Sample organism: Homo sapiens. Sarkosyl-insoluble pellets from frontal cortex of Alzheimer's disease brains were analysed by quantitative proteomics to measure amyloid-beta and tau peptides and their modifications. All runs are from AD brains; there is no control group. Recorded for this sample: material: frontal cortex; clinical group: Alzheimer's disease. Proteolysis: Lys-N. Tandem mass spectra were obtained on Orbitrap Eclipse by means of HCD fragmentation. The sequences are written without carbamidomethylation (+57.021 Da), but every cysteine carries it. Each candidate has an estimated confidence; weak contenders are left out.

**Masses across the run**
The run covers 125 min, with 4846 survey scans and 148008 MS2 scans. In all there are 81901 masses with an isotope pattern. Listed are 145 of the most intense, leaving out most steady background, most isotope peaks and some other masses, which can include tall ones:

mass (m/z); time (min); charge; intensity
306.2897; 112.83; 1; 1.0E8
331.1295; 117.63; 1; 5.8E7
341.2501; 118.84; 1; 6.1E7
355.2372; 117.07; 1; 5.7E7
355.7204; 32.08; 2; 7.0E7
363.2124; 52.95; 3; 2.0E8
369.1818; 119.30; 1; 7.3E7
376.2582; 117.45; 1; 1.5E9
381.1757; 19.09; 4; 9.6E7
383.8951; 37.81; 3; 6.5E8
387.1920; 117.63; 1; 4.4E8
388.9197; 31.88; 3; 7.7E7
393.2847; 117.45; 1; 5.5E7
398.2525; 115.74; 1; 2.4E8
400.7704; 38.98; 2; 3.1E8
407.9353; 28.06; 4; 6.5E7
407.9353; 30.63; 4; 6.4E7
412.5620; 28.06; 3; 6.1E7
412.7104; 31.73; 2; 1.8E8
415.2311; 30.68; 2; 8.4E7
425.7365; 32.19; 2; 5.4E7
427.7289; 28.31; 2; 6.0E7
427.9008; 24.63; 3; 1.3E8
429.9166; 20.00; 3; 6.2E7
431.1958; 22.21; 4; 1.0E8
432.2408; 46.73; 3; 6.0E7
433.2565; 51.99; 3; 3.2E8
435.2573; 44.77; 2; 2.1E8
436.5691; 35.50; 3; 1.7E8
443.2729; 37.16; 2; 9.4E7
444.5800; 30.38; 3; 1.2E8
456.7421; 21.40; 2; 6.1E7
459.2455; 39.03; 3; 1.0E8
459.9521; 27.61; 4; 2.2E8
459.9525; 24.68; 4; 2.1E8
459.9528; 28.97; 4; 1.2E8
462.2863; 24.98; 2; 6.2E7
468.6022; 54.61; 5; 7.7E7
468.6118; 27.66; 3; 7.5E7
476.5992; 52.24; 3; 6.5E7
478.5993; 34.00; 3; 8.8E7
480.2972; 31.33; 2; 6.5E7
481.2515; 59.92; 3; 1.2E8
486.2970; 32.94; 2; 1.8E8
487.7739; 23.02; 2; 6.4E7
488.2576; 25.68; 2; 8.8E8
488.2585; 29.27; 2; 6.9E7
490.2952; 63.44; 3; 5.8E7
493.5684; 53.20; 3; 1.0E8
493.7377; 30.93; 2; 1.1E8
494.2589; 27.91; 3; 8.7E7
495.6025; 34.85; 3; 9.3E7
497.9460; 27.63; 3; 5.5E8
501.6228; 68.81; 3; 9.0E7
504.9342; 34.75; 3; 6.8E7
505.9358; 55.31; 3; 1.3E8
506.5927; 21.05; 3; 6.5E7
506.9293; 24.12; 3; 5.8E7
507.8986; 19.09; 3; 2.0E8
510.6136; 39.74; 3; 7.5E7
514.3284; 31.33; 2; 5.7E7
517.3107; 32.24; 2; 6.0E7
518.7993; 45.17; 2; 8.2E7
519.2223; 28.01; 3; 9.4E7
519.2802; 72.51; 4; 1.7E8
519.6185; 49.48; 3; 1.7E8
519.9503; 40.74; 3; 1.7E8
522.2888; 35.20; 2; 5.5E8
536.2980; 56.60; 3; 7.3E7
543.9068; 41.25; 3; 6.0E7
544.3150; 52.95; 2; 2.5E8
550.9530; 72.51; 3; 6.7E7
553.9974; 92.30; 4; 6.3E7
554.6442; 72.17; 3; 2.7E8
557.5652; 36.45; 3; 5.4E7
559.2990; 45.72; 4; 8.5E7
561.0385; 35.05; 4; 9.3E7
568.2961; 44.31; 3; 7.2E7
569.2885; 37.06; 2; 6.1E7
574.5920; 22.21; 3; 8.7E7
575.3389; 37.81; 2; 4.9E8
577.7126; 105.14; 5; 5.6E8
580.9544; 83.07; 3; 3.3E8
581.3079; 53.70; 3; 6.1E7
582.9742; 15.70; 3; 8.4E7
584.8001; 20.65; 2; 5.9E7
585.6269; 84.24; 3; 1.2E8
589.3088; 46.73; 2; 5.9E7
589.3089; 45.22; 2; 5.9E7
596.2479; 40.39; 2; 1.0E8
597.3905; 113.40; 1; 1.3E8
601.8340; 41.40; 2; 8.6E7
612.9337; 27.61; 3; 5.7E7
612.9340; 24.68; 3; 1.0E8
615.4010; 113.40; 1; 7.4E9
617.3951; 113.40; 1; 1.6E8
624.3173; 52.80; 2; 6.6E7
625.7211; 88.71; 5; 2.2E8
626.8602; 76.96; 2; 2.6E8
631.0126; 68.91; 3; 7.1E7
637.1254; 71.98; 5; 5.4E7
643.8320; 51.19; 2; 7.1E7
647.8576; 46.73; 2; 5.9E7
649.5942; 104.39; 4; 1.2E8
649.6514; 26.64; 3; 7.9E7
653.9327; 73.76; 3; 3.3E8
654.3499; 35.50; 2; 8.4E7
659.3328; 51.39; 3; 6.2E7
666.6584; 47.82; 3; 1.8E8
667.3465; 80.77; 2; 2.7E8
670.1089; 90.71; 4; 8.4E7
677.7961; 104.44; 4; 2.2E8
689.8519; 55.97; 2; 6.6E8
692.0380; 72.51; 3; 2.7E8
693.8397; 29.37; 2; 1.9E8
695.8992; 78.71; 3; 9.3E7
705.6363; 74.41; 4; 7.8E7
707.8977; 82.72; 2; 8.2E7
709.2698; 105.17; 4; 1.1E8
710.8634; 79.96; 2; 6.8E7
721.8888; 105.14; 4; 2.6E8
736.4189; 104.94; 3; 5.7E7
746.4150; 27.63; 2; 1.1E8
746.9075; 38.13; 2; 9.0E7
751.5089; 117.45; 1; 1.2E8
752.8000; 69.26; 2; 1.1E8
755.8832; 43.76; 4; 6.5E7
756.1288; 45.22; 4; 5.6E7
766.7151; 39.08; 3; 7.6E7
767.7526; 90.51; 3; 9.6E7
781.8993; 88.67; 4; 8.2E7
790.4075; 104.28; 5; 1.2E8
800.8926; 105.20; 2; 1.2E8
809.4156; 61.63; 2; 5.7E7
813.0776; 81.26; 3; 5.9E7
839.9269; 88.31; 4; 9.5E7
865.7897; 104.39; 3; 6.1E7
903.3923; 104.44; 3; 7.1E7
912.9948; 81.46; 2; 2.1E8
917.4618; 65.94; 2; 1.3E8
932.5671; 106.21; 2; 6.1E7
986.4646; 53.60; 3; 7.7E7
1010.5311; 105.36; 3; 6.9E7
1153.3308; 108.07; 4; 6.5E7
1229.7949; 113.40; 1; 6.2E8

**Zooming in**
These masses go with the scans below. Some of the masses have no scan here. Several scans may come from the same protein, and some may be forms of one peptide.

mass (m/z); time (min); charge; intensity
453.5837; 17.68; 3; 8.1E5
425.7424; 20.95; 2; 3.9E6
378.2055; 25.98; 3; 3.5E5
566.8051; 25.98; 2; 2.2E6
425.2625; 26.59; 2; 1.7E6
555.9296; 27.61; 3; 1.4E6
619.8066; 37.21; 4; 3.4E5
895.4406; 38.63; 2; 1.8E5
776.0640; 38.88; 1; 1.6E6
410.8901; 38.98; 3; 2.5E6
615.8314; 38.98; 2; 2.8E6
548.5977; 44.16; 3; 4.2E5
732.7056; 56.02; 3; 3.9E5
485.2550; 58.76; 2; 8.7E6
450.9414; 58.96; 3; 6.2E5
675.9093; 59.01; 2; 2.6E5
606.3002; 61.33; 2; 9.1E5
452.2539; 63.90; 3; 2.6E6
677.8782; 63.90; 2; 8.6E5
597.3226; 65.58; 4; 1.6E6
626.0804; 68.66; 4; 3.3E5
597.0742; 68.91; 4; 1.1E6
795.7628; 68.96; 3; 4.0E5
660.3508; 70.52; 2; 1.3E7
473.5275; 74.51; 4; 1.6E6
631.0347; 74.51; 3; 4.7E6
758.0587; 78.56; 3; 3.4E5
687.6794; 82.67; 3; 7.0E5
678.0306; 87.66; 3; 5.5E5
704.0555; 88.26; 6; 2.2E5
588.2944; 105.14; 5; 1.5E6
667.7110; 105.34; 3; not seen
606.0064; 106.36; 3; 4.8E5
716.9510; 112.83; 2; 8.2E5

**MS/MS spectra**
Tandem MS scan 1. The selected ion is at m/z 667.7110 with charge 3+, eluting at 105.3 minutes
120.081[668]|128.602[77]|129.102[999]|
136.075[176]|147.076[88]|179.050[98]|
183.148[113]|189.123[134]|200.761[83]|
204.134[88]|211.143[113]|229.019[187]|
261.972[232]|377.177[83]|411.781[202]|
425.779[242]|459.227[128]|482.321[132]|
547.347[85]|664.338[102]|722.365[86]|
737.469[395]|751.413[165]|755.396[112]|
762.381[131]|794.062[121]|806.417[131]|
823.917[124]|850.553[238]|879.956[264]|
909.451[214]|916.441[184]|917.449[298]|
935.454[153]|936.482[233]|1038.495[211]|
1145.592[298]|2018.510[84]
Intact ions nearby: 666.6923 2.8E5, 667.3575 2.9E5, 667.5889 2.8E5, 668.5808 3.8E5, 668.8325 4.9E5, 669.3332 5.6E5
Best candidate: KRLPLEILEFVQEAMKG
How sure: 90%
Ion assignments:
204.134 y2
762.381 y7
909.451 y8
1038.495 y9
737.469 b6
850.553 b7
425.779 b7^2+
482.321 b8^2+
120.081 F immonium

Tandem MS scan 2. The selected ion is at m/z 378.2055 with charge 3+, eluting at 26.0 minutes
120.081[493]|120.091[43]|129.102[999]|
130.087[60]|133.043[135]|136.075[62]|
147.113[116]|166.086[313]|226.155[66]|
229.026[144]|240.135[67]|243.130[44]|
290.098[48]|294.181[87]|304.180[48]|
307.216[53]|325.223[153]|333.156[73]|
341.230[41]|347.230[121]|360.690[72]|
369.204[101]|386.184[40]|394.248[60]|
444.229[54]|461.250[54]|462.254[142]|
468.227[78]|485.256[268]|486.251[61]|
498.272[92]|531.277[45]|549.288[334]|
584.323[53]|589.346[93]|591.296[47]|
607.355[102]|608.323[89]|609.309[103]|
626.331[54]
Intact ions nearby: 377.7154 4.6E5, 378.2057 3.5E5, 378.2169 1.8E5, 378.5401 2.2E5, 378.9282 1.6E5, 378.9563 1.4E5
Best candidate: KPVCVSDSLK
How sure: 99%
Ion assignments:
147.113 y1
347.230 y3
462.254 y4
549.288 y5
226.155 b2
325.223 b3
485.256 b4
243.130 b4^2+
584.323 b5
129.102 y1-18
130.087 y1-17
531.277 y5-18
307.216 b3-18
468.227 b4-17
290.098 SDS internal
133.043 C(cam) immonium

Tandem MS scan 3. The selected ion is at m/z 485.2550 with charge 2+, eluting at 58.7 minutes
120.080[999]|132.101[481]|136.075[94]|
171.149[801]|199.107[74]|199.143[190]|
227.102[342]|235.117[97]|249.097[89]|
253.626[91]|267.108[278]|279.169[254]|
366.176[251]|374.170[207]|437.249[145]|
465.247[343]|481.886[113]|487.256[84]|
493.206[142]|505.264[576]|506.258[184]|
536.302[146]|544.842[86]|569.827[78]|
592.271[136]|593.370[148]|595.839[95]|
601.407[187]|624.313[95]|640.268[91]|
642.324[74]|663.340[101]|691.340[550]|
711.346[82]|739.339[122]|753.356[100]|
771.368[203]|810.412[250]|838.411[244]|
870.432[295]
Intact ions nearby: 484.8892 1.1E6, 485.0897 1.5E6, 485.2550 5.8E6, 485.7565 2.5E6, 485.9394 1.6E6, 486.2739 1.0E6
Best candidate: VVEHPEFL
How sure: 99%
Ion assignments:
132.101 y1
279.169 y2
505.264 y4
642.324 y5
771.368 y6
870.432 y7
199.143 b2
465.247 b4
691.340 b6
838.411 b7
487.256 y4-18
624.313 y5-18
753.356 y6-18
171.149 a2
437.249 a4
663.340 a6
810.412 a7
199.107 PE-28 internal
227.102 PE internal
235.117 HP internal
249.097 EH-18 internal
267.108 EH internal
366.176 VEH internal
374.170 PEF internal
493.206 EHPE internal
120.080 F immonium

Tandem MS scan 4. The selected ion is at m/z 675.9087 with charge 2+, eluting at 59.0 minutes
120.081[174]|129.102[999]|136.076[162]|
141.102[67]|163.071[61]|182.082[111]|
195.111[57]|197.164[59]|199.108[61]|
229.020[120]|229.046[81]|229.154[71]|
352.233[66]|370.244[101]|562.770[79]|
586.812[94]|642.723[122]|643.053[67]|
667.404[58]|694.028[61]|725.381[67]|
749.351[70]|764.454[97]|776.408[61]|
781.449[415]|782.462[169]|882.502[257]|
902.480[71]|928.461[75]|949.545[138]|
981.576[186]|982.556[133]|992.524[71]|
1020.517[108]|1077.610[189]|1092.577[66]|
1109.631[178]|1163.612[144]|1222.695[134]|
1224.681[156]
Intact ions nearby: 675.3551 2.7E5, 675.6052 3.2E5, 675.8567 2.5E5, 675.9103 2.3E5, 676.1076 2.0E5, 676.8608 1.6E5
Best candidate: KLQVTPEGRIPL
How sure: 99%
Ion assignments:
229.154 y2
781.449 y7
882.502 y8
981.576 y9
1109.631 y10
1222.695 y11
370.244 b3
667.404 b6
352.233 b3-18

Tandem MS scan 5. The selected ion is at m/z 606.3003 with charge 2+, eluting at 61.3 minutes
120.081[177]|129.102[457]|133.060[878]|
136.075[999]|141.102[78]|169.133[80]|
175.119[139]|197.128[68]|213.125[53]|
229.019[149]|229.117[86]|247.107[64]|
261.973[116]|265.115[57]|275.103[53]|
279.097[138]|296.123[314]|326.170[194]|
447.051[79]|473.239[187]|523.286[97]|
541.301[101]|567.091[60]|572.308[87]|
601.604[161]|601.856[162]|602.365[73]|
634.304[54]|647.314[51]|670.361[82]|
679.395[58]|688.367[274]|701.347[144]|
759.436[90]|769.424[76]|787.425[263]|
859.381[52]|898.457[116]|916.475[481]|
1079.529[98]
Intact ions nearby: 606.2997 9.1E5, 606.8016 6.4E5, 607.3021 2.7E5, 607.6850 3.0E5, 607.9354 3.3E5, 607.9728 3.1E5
Best candidate: KSPVEFVEYN
How sure: 99%
Ion assignments:
133.060 y1
296.123 y2
541.301 b5
688.367 b6
787.425 b7
916.475 b8
1079.529 b9
279.097 y2-17
523.286 b5-18
670.361 b6-18
769.424 b7-18
898.457 b8-18
759.436 a7
169.133 PV-28 internal
197.128 PV internal
229.117 VE internal
326.170 PVE internal
473.239 PVEF internal
572.308 PVEFV internal
701.347 PVEFVE internal
120.081 F immonium
136.075 Y immonium

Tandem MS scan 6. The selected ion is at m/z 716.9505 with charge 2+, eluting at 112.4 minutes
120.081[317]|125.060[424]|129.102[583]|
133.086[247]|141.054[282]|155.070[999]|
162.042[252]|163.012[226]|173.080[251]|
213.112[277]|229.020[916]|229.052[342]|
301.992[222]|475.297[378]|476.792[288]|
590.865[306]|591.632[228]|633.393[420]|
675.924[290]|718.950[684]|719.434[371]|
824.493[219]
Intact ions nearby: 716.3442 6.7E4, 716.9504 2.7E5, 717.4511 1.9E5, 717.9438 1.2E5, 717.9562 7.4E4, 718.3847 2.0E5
Best candidate: not identified

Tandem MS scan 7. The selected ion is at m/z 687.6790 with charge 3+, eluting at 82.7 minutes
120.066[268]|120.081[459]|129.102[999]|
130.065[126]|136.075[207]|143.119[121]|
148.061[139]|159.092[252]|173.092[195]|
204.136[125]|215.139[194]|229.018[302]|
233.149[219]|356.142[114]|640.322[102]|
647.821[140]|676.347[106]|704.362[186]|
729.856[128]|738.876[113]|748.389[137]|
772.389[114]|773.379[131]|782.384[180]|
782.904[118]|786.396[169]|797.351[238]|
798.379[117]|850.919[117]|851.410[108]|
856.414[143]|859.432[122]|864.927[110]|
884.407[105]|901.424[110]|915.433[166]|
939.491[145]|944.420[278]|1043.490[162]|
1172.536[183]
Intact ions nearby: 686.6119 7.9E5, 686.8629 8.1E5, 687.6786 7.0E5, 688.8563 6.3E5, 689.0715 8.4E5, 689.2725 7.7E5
Best candidate: KSFEMSSFVETKGLEQLT
How sure: 99%
Ion assignments:
120.066 y1
233.149 y2
797.351 b7
944.420 b8
1043.490 b9
1172.536 b10
729.856 b13^2+
786.396 b14^2+
850.919 b15^2+
215.139 y2-18
120.081 F immonium

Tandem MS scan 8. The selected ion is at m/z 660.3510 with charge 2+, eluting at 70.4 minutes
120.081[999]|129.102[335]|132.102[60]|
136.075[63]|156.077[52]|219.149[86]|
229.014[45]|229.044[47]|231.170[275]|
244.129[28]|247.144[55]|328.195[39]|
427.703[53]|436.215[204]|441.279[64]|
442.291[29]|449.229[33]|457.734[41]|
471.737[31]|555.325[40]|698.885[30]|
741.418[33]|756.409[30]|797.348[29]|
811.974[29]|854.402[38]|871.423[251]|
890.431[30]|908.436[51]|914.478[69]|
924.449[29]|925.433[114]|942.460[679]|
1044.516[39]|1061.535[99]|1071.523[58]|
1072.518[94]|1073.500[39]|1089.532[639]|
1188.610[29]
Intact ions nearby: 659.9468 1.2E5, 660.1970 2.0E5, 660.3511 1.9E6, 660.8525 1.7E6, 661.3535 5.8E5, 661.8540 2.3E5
Best candidate: KAGALNSNDAFVL
How sure: 99%
Ion assignments:
132.102 y1
231.170 y2
328.195 b4
441.279 b5
555.325 b6
756.409 b8
871.423 b9
436.215 b9^2+
942.460 b10
471.737 b10^2+
1089.532 b11
1188.610 b12
854.402 b9-17
427.703 b9-17^2+
924.449 b10-18
925.433 b10-17
1071.523 b11-18
1072.518 b11-17
1061.535 a11
219.149 FV-28 internal
247.144 FV internal
120.081 F immonium

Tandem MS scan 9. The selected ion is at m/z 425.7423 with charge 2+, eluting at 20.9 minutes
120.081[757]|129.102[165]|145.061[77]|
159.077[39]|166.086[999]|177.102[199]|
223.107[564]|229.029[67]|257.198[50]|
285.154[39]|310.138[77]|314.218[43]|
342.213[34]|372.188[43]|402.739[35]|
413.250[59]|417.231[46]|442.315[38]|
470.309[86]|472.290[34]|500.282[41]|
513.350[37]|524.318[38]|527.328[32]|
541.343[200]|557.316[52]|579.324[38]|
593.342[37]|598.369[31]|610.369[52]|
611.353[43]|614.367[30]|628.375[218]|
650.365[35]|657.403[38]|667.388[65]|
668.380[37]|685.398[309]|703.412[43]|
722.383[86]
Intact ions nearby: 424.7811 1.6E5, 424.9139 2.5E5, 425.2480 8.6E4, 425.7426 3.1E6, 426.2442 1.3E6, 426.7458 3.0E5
Best candidate: KKGGVASGF
How sure: 99%
Ion assignments:
166.086 y1
223.107 y2
310.138 y3
722.383 y8
257.198 b2
314.218 b3
470.309 b5
541.343 b6
628.375 b7
685.398 b8
524.318 b6-17
610.369 b7-18
611.353 b7-17
667.388 b8-18
668.380 b8-17
442.315 a5
513.350 a6
657.403 a8
417.231 prec-17^2+
145.061 SG internal
159.077 AS internal
285.154 GGVA internal
342.213 KGGV internal
120.081 F immonium

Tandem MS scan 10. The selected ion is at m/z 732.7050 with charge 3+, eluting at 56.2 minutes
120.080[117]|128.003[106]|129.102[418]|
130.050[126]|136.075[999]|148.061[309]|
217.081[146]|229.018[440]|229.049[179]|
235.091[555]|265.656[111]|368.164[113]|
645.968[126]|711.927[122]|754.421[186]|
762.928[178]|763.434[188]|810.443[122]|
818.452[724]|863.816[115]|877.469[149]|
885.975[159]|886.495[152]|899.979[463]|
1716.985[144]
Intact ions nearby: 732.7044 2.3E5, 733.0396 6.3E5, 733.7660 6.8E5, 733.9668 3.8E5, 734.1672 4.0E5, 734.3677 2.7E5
Best candidate: KQQQQLLNLRQEQYYSE
How sure: 90%
Ion assignments:
148.061 y1
235.091 y2
754.421 b6
818.452 b13^2+
899.979 b14^2+
130.050 y1-18
217.081 y2-18
120.080 b2-18^2+
136.075 Y immonium

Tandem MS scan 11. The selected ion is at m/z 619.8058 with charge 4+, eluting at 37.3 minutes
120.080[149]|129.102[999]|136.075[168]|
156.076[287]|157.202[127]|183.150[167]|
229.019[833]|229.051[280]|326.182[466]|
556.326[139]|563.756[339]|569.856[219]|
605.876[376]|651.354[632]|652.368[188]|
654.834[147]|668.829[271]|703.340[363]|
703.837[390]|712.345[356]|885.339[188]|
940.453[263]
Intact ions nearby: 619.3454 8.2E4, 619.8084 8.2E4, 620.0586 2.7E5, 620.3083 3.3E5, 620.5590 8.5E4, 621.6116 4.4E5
Best candidate: KISEDSNHGSAPLSLSSDPGKVNH
How sure: 90%
Ion assignments:
156.076 y1
651.354 y6
326.182 y6^2+
940.453 y9
563.756 b11^2+
668.829 b13^2+
712.345 b14^2+
703.340 b21^3+
703.837 b14-17^2+

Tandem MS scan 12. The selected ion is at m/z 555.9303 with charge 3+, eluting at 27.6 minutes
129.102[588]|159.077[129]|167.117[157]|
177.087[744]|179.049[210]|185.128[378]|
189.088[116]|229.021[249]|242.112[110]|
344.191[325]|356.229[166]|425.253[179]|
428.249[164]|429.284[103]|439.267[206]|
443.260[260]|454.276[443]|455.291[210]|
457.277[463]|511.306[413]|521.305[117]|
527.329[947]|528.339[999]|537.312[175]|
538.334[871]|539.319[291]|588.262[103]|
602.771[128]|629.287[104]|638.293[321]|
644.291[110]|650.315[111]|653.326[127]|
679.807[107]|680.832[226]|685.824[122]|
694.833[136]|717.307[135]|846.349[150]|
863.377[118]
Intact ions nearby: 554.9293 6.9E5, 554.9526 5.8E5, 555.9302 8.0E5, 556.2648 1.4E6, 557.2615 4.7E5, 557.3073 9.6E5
Best candidate: KDSQEEEKTEALTSA
How sure: 99%
Ion assignments:
177.087 y2
588.262 b5
717.307 b6
846.349 b7
602.771 b10^2+
638.293 b11^2+
694.833 b12^2+
159.077 y2-18
629.287 b11-18^2+
685.824 b12-18^2+

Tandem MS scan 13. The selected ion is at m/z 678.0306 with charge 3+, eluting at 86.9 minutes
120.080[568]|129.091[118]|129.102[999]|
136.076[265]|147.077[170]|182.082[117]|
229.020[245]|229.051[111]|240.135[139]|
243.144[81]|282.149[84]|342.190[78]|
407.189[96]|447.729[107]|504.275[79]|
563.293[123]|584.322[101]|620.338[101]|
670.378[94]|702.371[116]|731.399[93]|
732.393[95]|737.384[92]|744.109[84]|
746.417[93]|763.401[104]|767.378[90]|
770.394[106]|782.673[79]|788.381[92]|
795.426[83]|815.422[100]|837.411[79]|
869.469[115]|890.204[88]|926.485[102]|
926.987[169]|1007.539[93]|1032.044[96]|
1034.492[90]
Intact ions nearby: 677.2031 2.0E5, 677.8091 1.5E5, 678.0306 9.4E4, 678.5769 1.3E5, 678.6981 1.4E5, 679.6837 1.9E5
Best candidate: KEPAHLMSLFGGKPMIIY
How sure: 90%
Ion assignments:
182.082 y1
563.293 b5
282.149 b5^2+
447.729 b8^2+
1007.539 b9
504.275 b9^2+
869.469 b16^2+
795.426 y14-17^2+
240.135 b2-18
243.144 GGK internal
120.080 F immonium
136.076 Y immonium

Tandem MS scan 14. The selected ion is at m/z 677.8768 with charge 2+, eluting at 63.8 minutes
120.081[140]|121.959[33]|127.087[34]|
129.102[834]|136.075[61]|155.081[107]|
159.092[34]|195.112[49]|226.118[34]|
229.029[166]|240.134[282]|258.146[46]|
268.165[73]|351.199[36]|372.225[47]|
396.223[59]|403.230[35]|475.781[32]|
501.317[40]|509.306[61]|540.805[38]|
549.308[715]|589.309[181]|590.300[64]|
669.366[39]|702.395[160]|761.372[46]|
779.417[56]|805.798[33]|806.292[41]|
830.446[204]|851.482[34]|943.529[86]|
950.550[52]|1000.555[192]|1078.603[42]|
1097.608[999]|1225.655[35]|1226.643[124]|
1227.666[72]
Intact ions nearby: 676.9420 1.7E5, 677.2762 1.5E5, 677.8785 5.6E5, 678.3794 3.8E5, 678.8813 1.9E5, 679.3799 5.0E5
Best candidate: KEPGLQIWRVE
How sure: 99%
Ion assignments:
403.230 y3
589.309 y4
702.395 y5
830.446 y6
943.529 y7
1000.555 y8
1097.608 y9
549.308 y9^2+
1226.643 y10
258.146 b2
540.805 y9-17^2+
240.134 b2-18
669.366 prec-17^2+
127.087 PG-28 internal
155.081 PG internal
268.165 PGL internal
396.223 PGLQ internal
509.306 PGLQI internal
159.092 W immonium

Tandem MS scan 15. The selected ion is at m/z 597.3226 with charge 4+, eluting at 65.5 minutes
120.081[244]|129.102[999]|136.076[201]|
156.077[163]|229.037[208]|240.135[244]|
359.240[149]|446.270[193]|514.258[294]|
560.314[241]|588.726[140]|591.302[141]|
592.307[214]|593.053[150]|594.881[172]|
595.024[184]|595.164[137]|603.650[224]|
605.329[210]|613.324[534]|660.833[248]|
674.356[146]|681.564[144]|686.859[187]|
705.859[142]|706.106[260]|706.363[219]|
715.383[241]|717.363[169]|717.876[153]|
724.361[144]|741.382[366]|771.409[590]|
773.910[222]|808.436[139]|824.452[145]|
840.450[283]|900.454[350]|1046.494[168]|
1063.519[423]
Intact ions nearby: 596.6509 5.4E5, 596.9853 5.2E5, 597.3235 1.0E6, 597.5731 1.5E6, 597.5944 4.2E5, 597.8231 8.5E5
Best candidate: KQEQVQVLIEKYEPNNSLAR
How sure: 99%
Ion assignments:
359.240 y3
446.270 y4
560.314 y5
674.356 y6
771.409 y7
900.454 y8
1063.519 y9
660.833 y11^2+
717.363 y12^2+
773.910 y13^2+
514.258 b4
613.324 b5
741.382 b6
840.450 b7
808.436 b13^2+
1046.494 y9-17
240.135 b2-17
120.081 b2-18^2+
724.361 b6-17
136.076 Y immonium

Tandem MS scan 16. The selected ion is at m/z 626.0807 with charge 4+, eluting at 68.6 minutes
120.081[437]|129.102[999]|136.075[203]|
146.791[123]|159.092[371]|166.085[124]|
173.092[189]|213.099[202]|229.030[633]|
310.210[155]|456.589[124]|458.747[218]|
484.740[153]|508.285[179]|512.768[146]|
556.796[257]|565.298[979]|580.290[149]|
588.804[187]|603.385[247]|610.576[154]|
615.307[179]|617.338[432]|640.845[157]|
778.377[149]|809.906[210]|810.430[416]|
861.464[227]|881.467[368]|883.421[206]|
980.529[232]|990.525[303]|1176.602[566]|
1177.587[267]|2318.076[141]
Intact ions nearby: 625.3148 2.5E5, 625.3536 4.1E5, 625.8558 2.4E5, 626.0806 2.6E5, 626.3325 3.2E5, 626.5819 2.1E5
Best candidate: KTKTSQGNAVNPVWEEEPIVFK
How sure: 90%
Ion assignments:
603.385 y5
861.464 y7
990.525 y8
1176.602 y9
588.804 y9^2+
458.747 b9^2+
508.285 b10^2+
565.298 b11^2+
129.102 y1-18
580.290 y9-17^2+
556.796 b11-17^2+
120.081 F immonium
159.092 W immonium

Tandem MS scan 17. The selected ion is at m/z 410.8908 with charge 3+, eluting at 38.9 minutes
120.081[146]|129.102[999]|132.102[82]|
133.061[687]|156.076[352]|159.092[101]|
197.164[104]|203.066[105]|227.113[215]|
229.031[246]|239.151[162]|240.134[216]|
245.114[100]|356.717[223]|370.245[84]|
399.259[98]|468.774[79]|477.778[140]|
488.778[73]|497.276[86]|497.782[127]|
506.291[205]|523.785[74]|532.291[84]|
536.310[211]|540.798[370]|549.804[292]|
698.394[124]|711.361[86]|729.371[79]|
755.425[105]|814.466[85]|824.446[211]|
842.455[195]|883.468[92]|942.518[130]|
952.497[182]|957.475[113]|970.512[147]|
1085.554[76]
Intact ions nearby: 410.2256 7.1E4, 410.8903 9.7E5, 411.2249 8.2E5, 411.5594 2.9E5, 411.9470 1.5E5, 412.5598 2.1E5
Best candidate: KQIWRIEGSN
How sure: 99%
Ion assignments:
133.061 y1
370.245 b3
356.717 b5^2+
477.778 b7^2+
506.291 b8^2+
549.804 b9^2+
203.066 y2-17
957.475 y8-17
239.151 b2-18
240.134 b2-17
120.081 b2-18^2+
468.774 b7-18^2+
497.782 b8-17^2+
540.798 b9-18^2+
159.092 W immonium

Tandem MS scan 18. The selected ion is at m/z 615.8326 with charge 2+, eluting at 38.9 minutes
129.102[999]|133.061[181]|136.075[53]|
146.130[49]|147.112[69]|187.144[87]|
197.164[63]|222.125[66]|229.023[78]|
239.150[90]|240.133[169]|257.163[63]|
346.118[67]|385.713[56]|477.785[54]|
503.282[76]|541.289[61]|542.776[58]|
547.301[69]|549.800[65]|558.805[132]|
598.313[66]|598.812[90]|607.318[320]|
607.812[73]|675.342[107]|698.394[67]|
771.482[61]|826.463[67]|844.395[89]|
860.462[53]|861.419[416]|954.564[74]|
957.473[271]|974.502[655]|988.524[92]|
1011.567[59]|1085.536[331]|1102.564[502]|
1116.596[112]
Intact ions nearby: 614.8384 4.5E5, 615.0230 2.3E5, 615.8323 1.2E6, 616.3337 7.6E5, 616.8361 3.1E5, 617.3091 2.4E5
The same neutral mass as scan 17, in a different charge state and at about the same time. Shared peaks include scan 17's b7^2+, b9^2+ and y1.
Best candidate: KQIWRIEGSN
How sure: 99%
Ion assignments:
133.061 y1
675.342 y6
861.419 y7
974.502 y8
1102.564 y9
257.163 b2
954.564 b7
477.785 b7^2+
1011.567 b8
549.800 b9^2+
844.395 y7-17
957.473 y8-17
1085.536 y9-17
542.776 y9-18^2+
239.150 b2-18
240.133 b2-17
541.289 b9-17^2+
607.318 prec-17^2+

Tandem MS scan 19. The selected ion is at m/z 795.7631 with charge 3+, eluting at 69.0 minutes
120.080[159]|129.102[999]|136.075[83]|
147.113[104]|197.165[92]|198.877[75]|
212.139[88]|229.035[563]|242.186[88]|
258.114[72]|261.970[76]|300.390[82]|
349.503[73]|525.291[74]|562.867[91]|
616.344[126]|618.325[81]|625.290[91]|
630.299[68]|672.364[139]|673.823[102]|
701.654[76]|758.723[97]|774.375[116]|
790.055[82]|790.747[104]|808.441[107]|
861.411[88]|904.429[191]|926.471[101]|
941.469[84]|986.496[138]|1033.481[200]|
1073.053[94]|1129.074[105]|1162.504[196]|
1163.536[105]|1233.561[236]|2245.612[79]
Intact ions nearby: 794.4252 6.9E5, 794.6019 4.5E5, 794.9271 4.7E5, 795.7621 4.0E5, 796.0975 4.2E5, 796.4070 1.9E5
Best candidate: KLLIQKLTDVAEECQNNQLK
How sure: 90%
Ion assignments:
147.113 y1
616.344 y5
904.429 y7
1033.481 y8
1162.504 y9
1233.561 y10
1129.074 y19^2+
242.186 b2
129.102 y1-18

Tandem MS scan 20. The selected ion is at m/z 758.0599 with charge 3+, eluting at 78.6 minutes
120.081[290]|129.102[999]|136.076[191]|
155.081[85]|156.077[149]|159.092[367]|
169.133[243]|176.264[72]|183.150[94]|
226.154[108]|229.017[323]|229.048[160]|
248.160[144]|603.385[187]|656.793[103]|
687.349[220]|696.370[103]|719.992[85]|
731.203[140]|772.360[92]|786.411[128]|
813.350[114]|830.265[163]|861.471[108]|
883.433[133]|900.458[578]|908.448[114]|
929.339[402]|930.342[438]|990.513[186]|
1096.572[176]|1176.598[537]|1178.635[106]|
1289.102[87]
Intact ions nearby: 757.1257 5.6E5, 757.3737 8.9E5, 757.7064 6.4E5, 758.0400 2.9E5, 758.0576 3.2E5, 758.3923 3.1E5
Compared with scan 16, this peptide measures about 229.14 Da lighter. The peaks in common include scan 16's y5, y7, y8 and y9.
Best candidate: KTSQGNAVNPVWEEEPIVFK
How sure: 90%
Ion assignments:
603.385 y5
861.471 y7
990.513 y8
1176.598 y9
159.092 b3^2+
687.349 b7
786.411 b8
900.458 b9
1096.572 b11
129.102 y1-18
883.433 b9-17
120.081 F immonium

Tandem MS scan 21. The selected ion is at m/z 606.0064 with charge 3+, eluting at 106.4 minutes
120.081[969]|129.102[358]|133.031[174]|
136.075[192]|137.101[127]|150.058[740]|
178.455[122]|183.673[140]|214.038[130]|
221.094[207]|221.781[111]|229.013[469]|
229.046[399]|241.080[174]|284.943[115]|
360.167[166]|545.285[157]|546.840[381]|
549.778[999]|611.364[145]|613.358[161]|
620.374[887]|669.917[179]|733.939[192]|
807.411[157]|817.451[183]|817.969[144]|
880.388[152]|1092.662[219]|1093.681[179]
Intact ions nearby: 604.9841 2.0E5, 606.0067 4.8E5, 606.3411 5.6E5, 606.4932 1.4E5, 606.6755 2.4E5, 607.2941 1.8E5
Best candidate: KRLPLEILEFVQEAM
How sure: 90%
Ion assignments:
150.058 y1
221.094 y2
546.840 b9^2+
620.374 b10^2+
733.939 b12^2+
611.364 b10-18^2+
120.081 F immonium

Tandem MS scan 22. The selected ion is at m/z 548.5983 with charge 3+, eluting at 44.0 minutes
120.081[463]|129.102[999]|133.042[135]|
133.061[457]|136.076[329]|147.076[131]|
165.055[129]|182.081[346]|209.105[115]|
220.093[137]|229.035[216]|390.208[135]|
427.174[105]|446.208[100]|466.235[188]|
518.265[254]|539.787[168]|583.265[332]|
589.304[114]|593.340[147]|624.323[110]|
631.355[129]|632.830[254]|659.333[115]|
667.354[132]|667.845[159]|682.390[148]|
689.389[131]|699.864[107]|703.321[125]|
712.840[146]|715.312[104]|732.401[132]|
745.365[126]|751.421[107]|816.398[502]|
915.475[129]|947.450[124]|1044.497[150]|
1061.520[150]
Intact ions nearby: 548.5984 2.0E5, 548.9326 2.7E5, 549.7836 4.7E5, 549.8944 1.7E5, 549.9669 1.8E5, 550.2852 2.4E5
Best candidate: KMDAHPPRLFACSN
How sure: 90%
Ion assignments:
133.061 y1
220.093 y2
1061.520 y9
446.208 b4
583.265 b5
632.830 b11^2+
1044.497 y9-17
624.323 b11-17^2+
120.081 F immonium
133.042 C(cam) immonium

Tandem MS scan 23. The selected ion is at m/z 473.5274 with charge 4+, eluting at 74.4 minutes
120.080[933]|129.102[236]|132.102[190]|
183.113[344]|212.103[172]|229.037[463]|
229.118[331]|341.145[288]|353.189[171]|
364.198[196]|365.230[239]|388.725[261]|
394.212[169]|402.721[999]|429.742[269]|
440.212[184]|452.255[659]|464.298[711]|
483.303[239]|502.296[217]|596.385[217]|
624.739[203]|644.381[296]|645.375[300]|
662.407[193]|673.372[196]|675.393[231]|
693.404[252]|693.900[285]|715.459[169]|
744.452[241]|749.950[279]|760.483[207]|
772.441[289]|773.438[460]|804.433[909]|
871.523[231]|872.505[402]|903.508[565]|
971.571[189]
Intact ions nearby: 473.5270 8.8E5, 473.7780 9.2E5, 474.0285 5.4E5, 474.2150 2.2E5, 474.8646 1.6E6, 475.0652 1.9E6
Best candidate: KHVVPNEVVVQRLFQV
How sure: 99%
Ion assignments:
662.407 y5
365.230 b3
464.298 b4
675.393 b6
804.433 b7
402.721 b7^2+
903.508 b8
452.255 b8^2+
693.404 b12^2+
749.950 b13^2+
229.118 y2-17
645.375 y5-17
773.438 y6-17
872.505 y7-17
971.571 y8-17
394.212 b7-17^2+
212.103 PN internal
341.145 PNE internal
440.212 VPNE internal
483.303 VVQR internal
120.080 F immonium
693.900 b12^2+ M+1

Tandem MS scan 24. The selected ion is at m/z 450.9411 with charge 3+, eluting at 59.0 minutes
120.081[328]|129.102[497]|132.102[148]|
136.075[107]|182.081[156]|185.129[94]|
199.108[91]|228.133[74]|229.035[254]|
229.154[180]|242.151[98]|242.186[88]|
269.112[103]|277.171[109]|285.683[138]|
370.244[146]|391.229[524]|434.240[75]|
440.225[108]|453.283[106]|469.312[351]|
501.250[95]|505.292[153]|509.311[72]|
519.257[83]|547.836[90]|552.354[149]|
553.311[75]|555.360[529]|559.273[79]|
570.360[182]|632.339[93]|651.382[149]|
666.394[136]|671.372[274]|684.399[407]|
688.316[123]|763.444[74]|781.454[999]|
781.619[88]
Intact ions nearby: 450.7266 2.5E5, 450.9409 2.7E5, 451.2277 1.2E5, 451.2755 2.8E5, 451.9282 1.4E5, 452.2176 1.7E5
The same neutral mass as scan 4, in a different charge state and at about the same time. The peaks in common include scan 4's b3, y2 and y7.
Best candidate: KLQVTPEGRIPL
How sure: 99%
Ion assignments:
132.102 y1
229.154 y2
555.360 y5
684.399 y6
781.454 y7
391.229 y7^2+
242.186 b2
370.244 b3
469.312 b4
570.360 b5
285.683 b5^2+
505.292 b9^2+
666.394 y6-18
763.444 y7-18
552.354 b5-18
277.171 b5-17^2+
199.108 TP internal
228.133 QV internal
242.151 LQ internal
440.225 PEGR internal
553.311 PEGRI internal

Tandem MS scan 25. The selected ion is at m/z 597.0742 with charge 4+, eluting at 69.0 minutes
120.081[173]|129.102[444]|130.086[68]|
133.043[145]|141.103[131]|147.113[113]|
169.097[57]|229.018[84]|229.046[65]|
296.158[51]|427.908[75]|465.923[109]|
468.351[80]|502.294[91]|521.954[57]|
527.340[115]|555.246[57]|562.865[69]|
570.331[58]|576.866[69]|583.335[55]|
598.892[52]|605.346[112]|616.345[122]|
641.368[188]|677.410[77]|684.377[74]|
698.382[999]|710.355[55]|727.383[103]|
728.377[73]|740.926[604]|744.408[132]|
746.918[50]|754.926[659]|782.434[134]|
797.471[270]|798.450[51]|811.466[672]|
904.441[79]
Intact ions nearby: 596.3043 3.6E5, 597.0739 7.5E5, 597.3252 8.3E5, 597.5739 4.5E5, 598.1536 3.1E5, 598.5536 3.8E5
The same neutral mass as scan 19, in a different charge state and at about the same time. Shared peaks include that scan's y1, y5 and y7.
Best candidate: KLLIQKLTDVAEECQNNQLK
How sure: 90%
Ion assignments:
147.113 y1
502.294 y4
616.345 y5
744.408 y6
904.441 y7
468.351 b4
527.340 b9^2+
576.866 b10^2+
129.102 y1-18
130.086 y1-17
727.383 y6-17
133.043 C(cam) immonium

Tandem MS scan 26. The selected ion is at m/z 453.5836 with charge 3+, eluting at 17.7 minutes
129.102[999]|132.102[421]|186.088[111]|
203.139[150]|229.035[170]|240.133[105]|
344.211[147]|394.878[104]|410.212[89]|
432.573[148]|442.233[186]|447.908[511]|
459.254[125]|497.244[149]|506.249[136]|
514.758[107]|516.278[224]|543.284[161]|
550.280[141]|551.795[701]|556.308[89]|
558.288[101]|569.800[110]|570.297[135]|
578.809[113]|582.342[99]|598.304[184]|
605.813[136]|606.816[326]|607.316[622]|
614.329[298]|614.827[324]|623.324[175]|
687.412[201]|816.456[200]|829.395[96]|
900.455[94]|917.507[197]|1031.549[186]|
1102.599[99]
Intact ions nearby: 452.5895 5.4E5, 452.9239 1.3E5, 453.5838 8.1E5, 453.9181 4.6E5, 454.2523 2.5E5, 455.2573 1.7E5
Best candidate: KQANTEERKAAL
How sure: 99%
Ion assignments:
132.102 y1
203.139 y2
687.412 y6
344.211 y6^2+
816.456 y7
917.507 y8
459.254 y8^2+
1031.549 y9
516.278 y9^2+
1102.599 y10
551.795 y10^2+
442.233 b4
543.284 b5
578.809 b10^2+
614.329 b11^2+
606.816 y11-18^2+
607.316 y11-17^2+
240.133 b2-17
569.800 b10-18^2+
570.297 b10-17^2+
605.813 b11-17^2+
447.908 prec-17^3+
186.088 AN internal
614.827 b11^2+ M+1

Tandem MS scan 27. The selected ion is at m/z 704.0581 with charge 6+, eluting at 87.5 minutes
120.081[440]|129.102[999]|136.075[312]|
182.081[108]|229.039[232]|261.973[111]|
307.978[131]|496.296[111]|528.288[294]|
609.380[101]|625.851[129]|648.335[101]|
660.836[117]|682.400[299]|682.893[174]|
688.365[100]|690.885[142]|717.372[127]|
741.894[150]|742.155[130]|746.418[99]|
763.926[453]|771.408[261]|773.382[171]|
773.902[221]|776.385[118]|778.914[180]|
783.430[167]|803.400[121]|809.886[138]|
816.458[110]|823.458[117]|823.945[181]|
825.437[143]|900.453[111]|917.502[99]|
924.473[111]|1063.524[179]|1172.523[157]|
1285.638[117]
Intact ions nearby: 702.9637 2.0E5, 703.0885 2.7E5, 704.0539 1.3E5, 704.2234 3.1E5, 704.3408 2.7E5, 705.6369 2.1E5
Relative to scan 15, this peptide measures about 1833.04 Da heavier. Recurring here: that scan's y7, y8, y9, y11^2+, y12^2+ and y13^2+.
Best candidate: KQRDPRLNEILYPPLKQEQVQVLIEKYEPNNSLAR
How sure: 90%
Ion assignments:
771.408 y7
900.453 y8
1063.524 y9
660.836 y11^2+
717.372 y12^2+
773.902 y13^2+
823.458 y14^2+
528.288 b4
625.851 b10^2+
682.400 b11^2+
763.926 b12^2+
917.502 b15^2+
120.081 b2-18^2+
136.075 Y immonium

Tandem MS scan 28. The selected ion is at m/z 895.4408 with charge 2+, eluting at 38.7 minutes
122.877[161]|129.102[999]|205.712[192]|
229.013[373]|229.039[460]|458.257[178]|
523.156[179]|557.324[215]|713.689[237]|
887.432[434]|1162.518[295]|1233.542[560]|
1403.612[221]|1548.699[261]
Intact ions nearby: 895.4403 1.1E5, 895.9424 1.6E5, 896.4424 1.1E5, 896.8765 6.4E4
Best candidate: KLTDVAEECQNNQLK
How sure: 90%
Ion assignments:
1233.542 y10
458.257 b4
557.324 b5
129.102 y1-18

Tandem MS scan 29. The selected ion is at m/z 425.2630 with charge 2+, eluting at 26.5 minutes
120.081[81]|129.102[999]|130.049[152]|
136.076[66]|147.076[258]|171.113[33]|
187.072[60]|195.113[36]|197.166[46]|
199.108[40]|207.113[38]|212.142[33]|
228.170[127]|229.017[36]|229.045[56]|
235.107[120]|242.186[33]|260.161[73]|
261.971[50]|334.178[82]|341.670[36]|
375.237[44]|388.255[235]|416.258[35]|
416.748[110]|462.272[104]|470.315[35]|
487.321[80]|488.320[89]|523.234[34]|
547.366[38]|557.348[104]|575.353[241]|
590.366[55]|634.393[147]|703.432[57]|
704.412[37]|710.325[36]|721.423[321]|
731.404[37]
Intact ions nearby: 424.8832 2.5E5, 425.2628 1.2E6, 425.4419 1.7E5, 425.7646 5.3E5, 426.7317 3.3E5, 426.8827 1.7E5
Best candidate: KSFVKLQ
How sure: 99%
Ion assignments:
147.076 y1
260.161 y2
388.255 y3
487.321 y4
634.393 y5
721.423 y6
462.272 b4
590.366 b5
130.049 y1-17
199.108 b2-17
416.258 prec-18^2+
416.748 prec-17^2+
334.178 SFV internal
375.237 FVK internal
488.320 FVKL internal
120.081 F immonium

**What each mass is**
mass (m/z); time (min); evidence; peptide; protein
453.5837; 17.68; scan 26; KQANTEERKAAL; GSN
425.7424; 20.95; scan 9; KKGGVASGF; GSN
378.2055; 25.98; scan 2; KPVCVSDSLK; PLCB1
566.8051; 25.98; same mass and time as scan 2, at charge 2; KPVCVSDSLK; PLCB1
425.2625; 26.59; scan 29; KSFVKLQ; PLCB1
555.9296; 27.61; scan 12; KDSQEEEKTEALTSA; GSN
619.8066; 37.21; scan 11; KISEDSNHGSAPLSLSSDPGKVNH; PLCB1
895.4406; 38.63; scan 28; KLTDVAEECQNNQLK; PLCB1
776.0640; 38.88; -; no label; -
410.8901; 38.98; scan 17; KQIWRIEGSN; GSN
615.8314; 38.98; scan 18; KQIWRIEGSN; GSN
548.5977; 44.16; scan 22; KMDAHPPRLFACSN; GSN
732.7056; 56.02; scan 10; KQQQQLLNLRQEQYYSE; PLCB1
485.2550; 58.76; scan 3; VVEHPEFL; GSN
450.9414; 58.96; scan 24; KLQVTPEGRIPL; PLCB1
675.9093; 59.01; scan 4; KLQVTPEGRIPL; PLCB1
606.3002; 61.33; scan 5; KSPVEFVEYN; PLCB1
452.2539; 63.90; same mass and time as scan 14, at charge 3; KEPGLQIWRVE; GSN
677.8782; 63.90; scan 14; KEPGLQIWRVE; GSN
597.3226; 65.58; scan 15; KQEQVQVLIEKYEPNNSLAR; PLCB1
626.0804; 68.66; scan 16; KTKTSQGNAVNPVWEEEPIVFK; PLCB1
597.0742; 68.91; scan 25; KLLIQKLTDVAEECQNNQLK; PLCB1
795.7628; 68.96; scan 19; KLLIQKLTDVAEECQNNQLK; PLCB1
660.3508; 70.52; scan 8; KAGALNSNDAFVL; GSN
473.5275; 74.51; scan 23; KHVVPNEVVVQRLFQV; GSN
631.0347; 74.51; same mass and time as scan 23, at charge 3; KHVVPNEVVVQRLFQV; GSN
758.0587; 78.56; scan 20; KTSQGNAVNPVWEEEPIVFK; PLCB1
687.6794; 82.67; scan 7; KSFEMSSFVETKGLEQLT; PLCB1
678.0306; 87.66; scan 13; KEPAHLMSLFGGKPMIIY; GSN
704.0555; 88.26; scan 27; KQRDPRLNEILYPPLKQEQVQVLIEKYEPNNSLAR; PLCB1
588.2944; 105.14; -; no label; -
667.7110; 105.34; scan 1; KRLPLEILEFVQEAMKG; PLCB1
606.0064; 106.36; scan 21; KRLPLEILEFVQEAM; PLCB1
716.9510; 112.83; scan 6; no label; -

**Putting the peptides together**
- Scans 1, 2, 4, 5, 7, 10, 11, 15, 16, 19, 20, 21, 24, 25, 27, 28 and 29: 15 peptides of 1-phosphatidylinositol 4,5-bisphosphate phosphodiesterase beta-1 (PLCB1, Q9NQ66). These scans cover residues 14-23, 160-171, 252-286, 563-590, 714-735, 917-923, 1011-1027, 1036-1055 and 1155-1195 of its 1216 residues.
- Scans 3, 8, 9, 12, 13, 14, 17, 18, 22, 23 and 26: 10 peptides of Gelsolin (GSN, P06396). These scans cover residues 53-60, 64-74, 168-192, 348-359, 447-456, 530-547, 584-596, 661-674 and 713-727 of its 782 residues.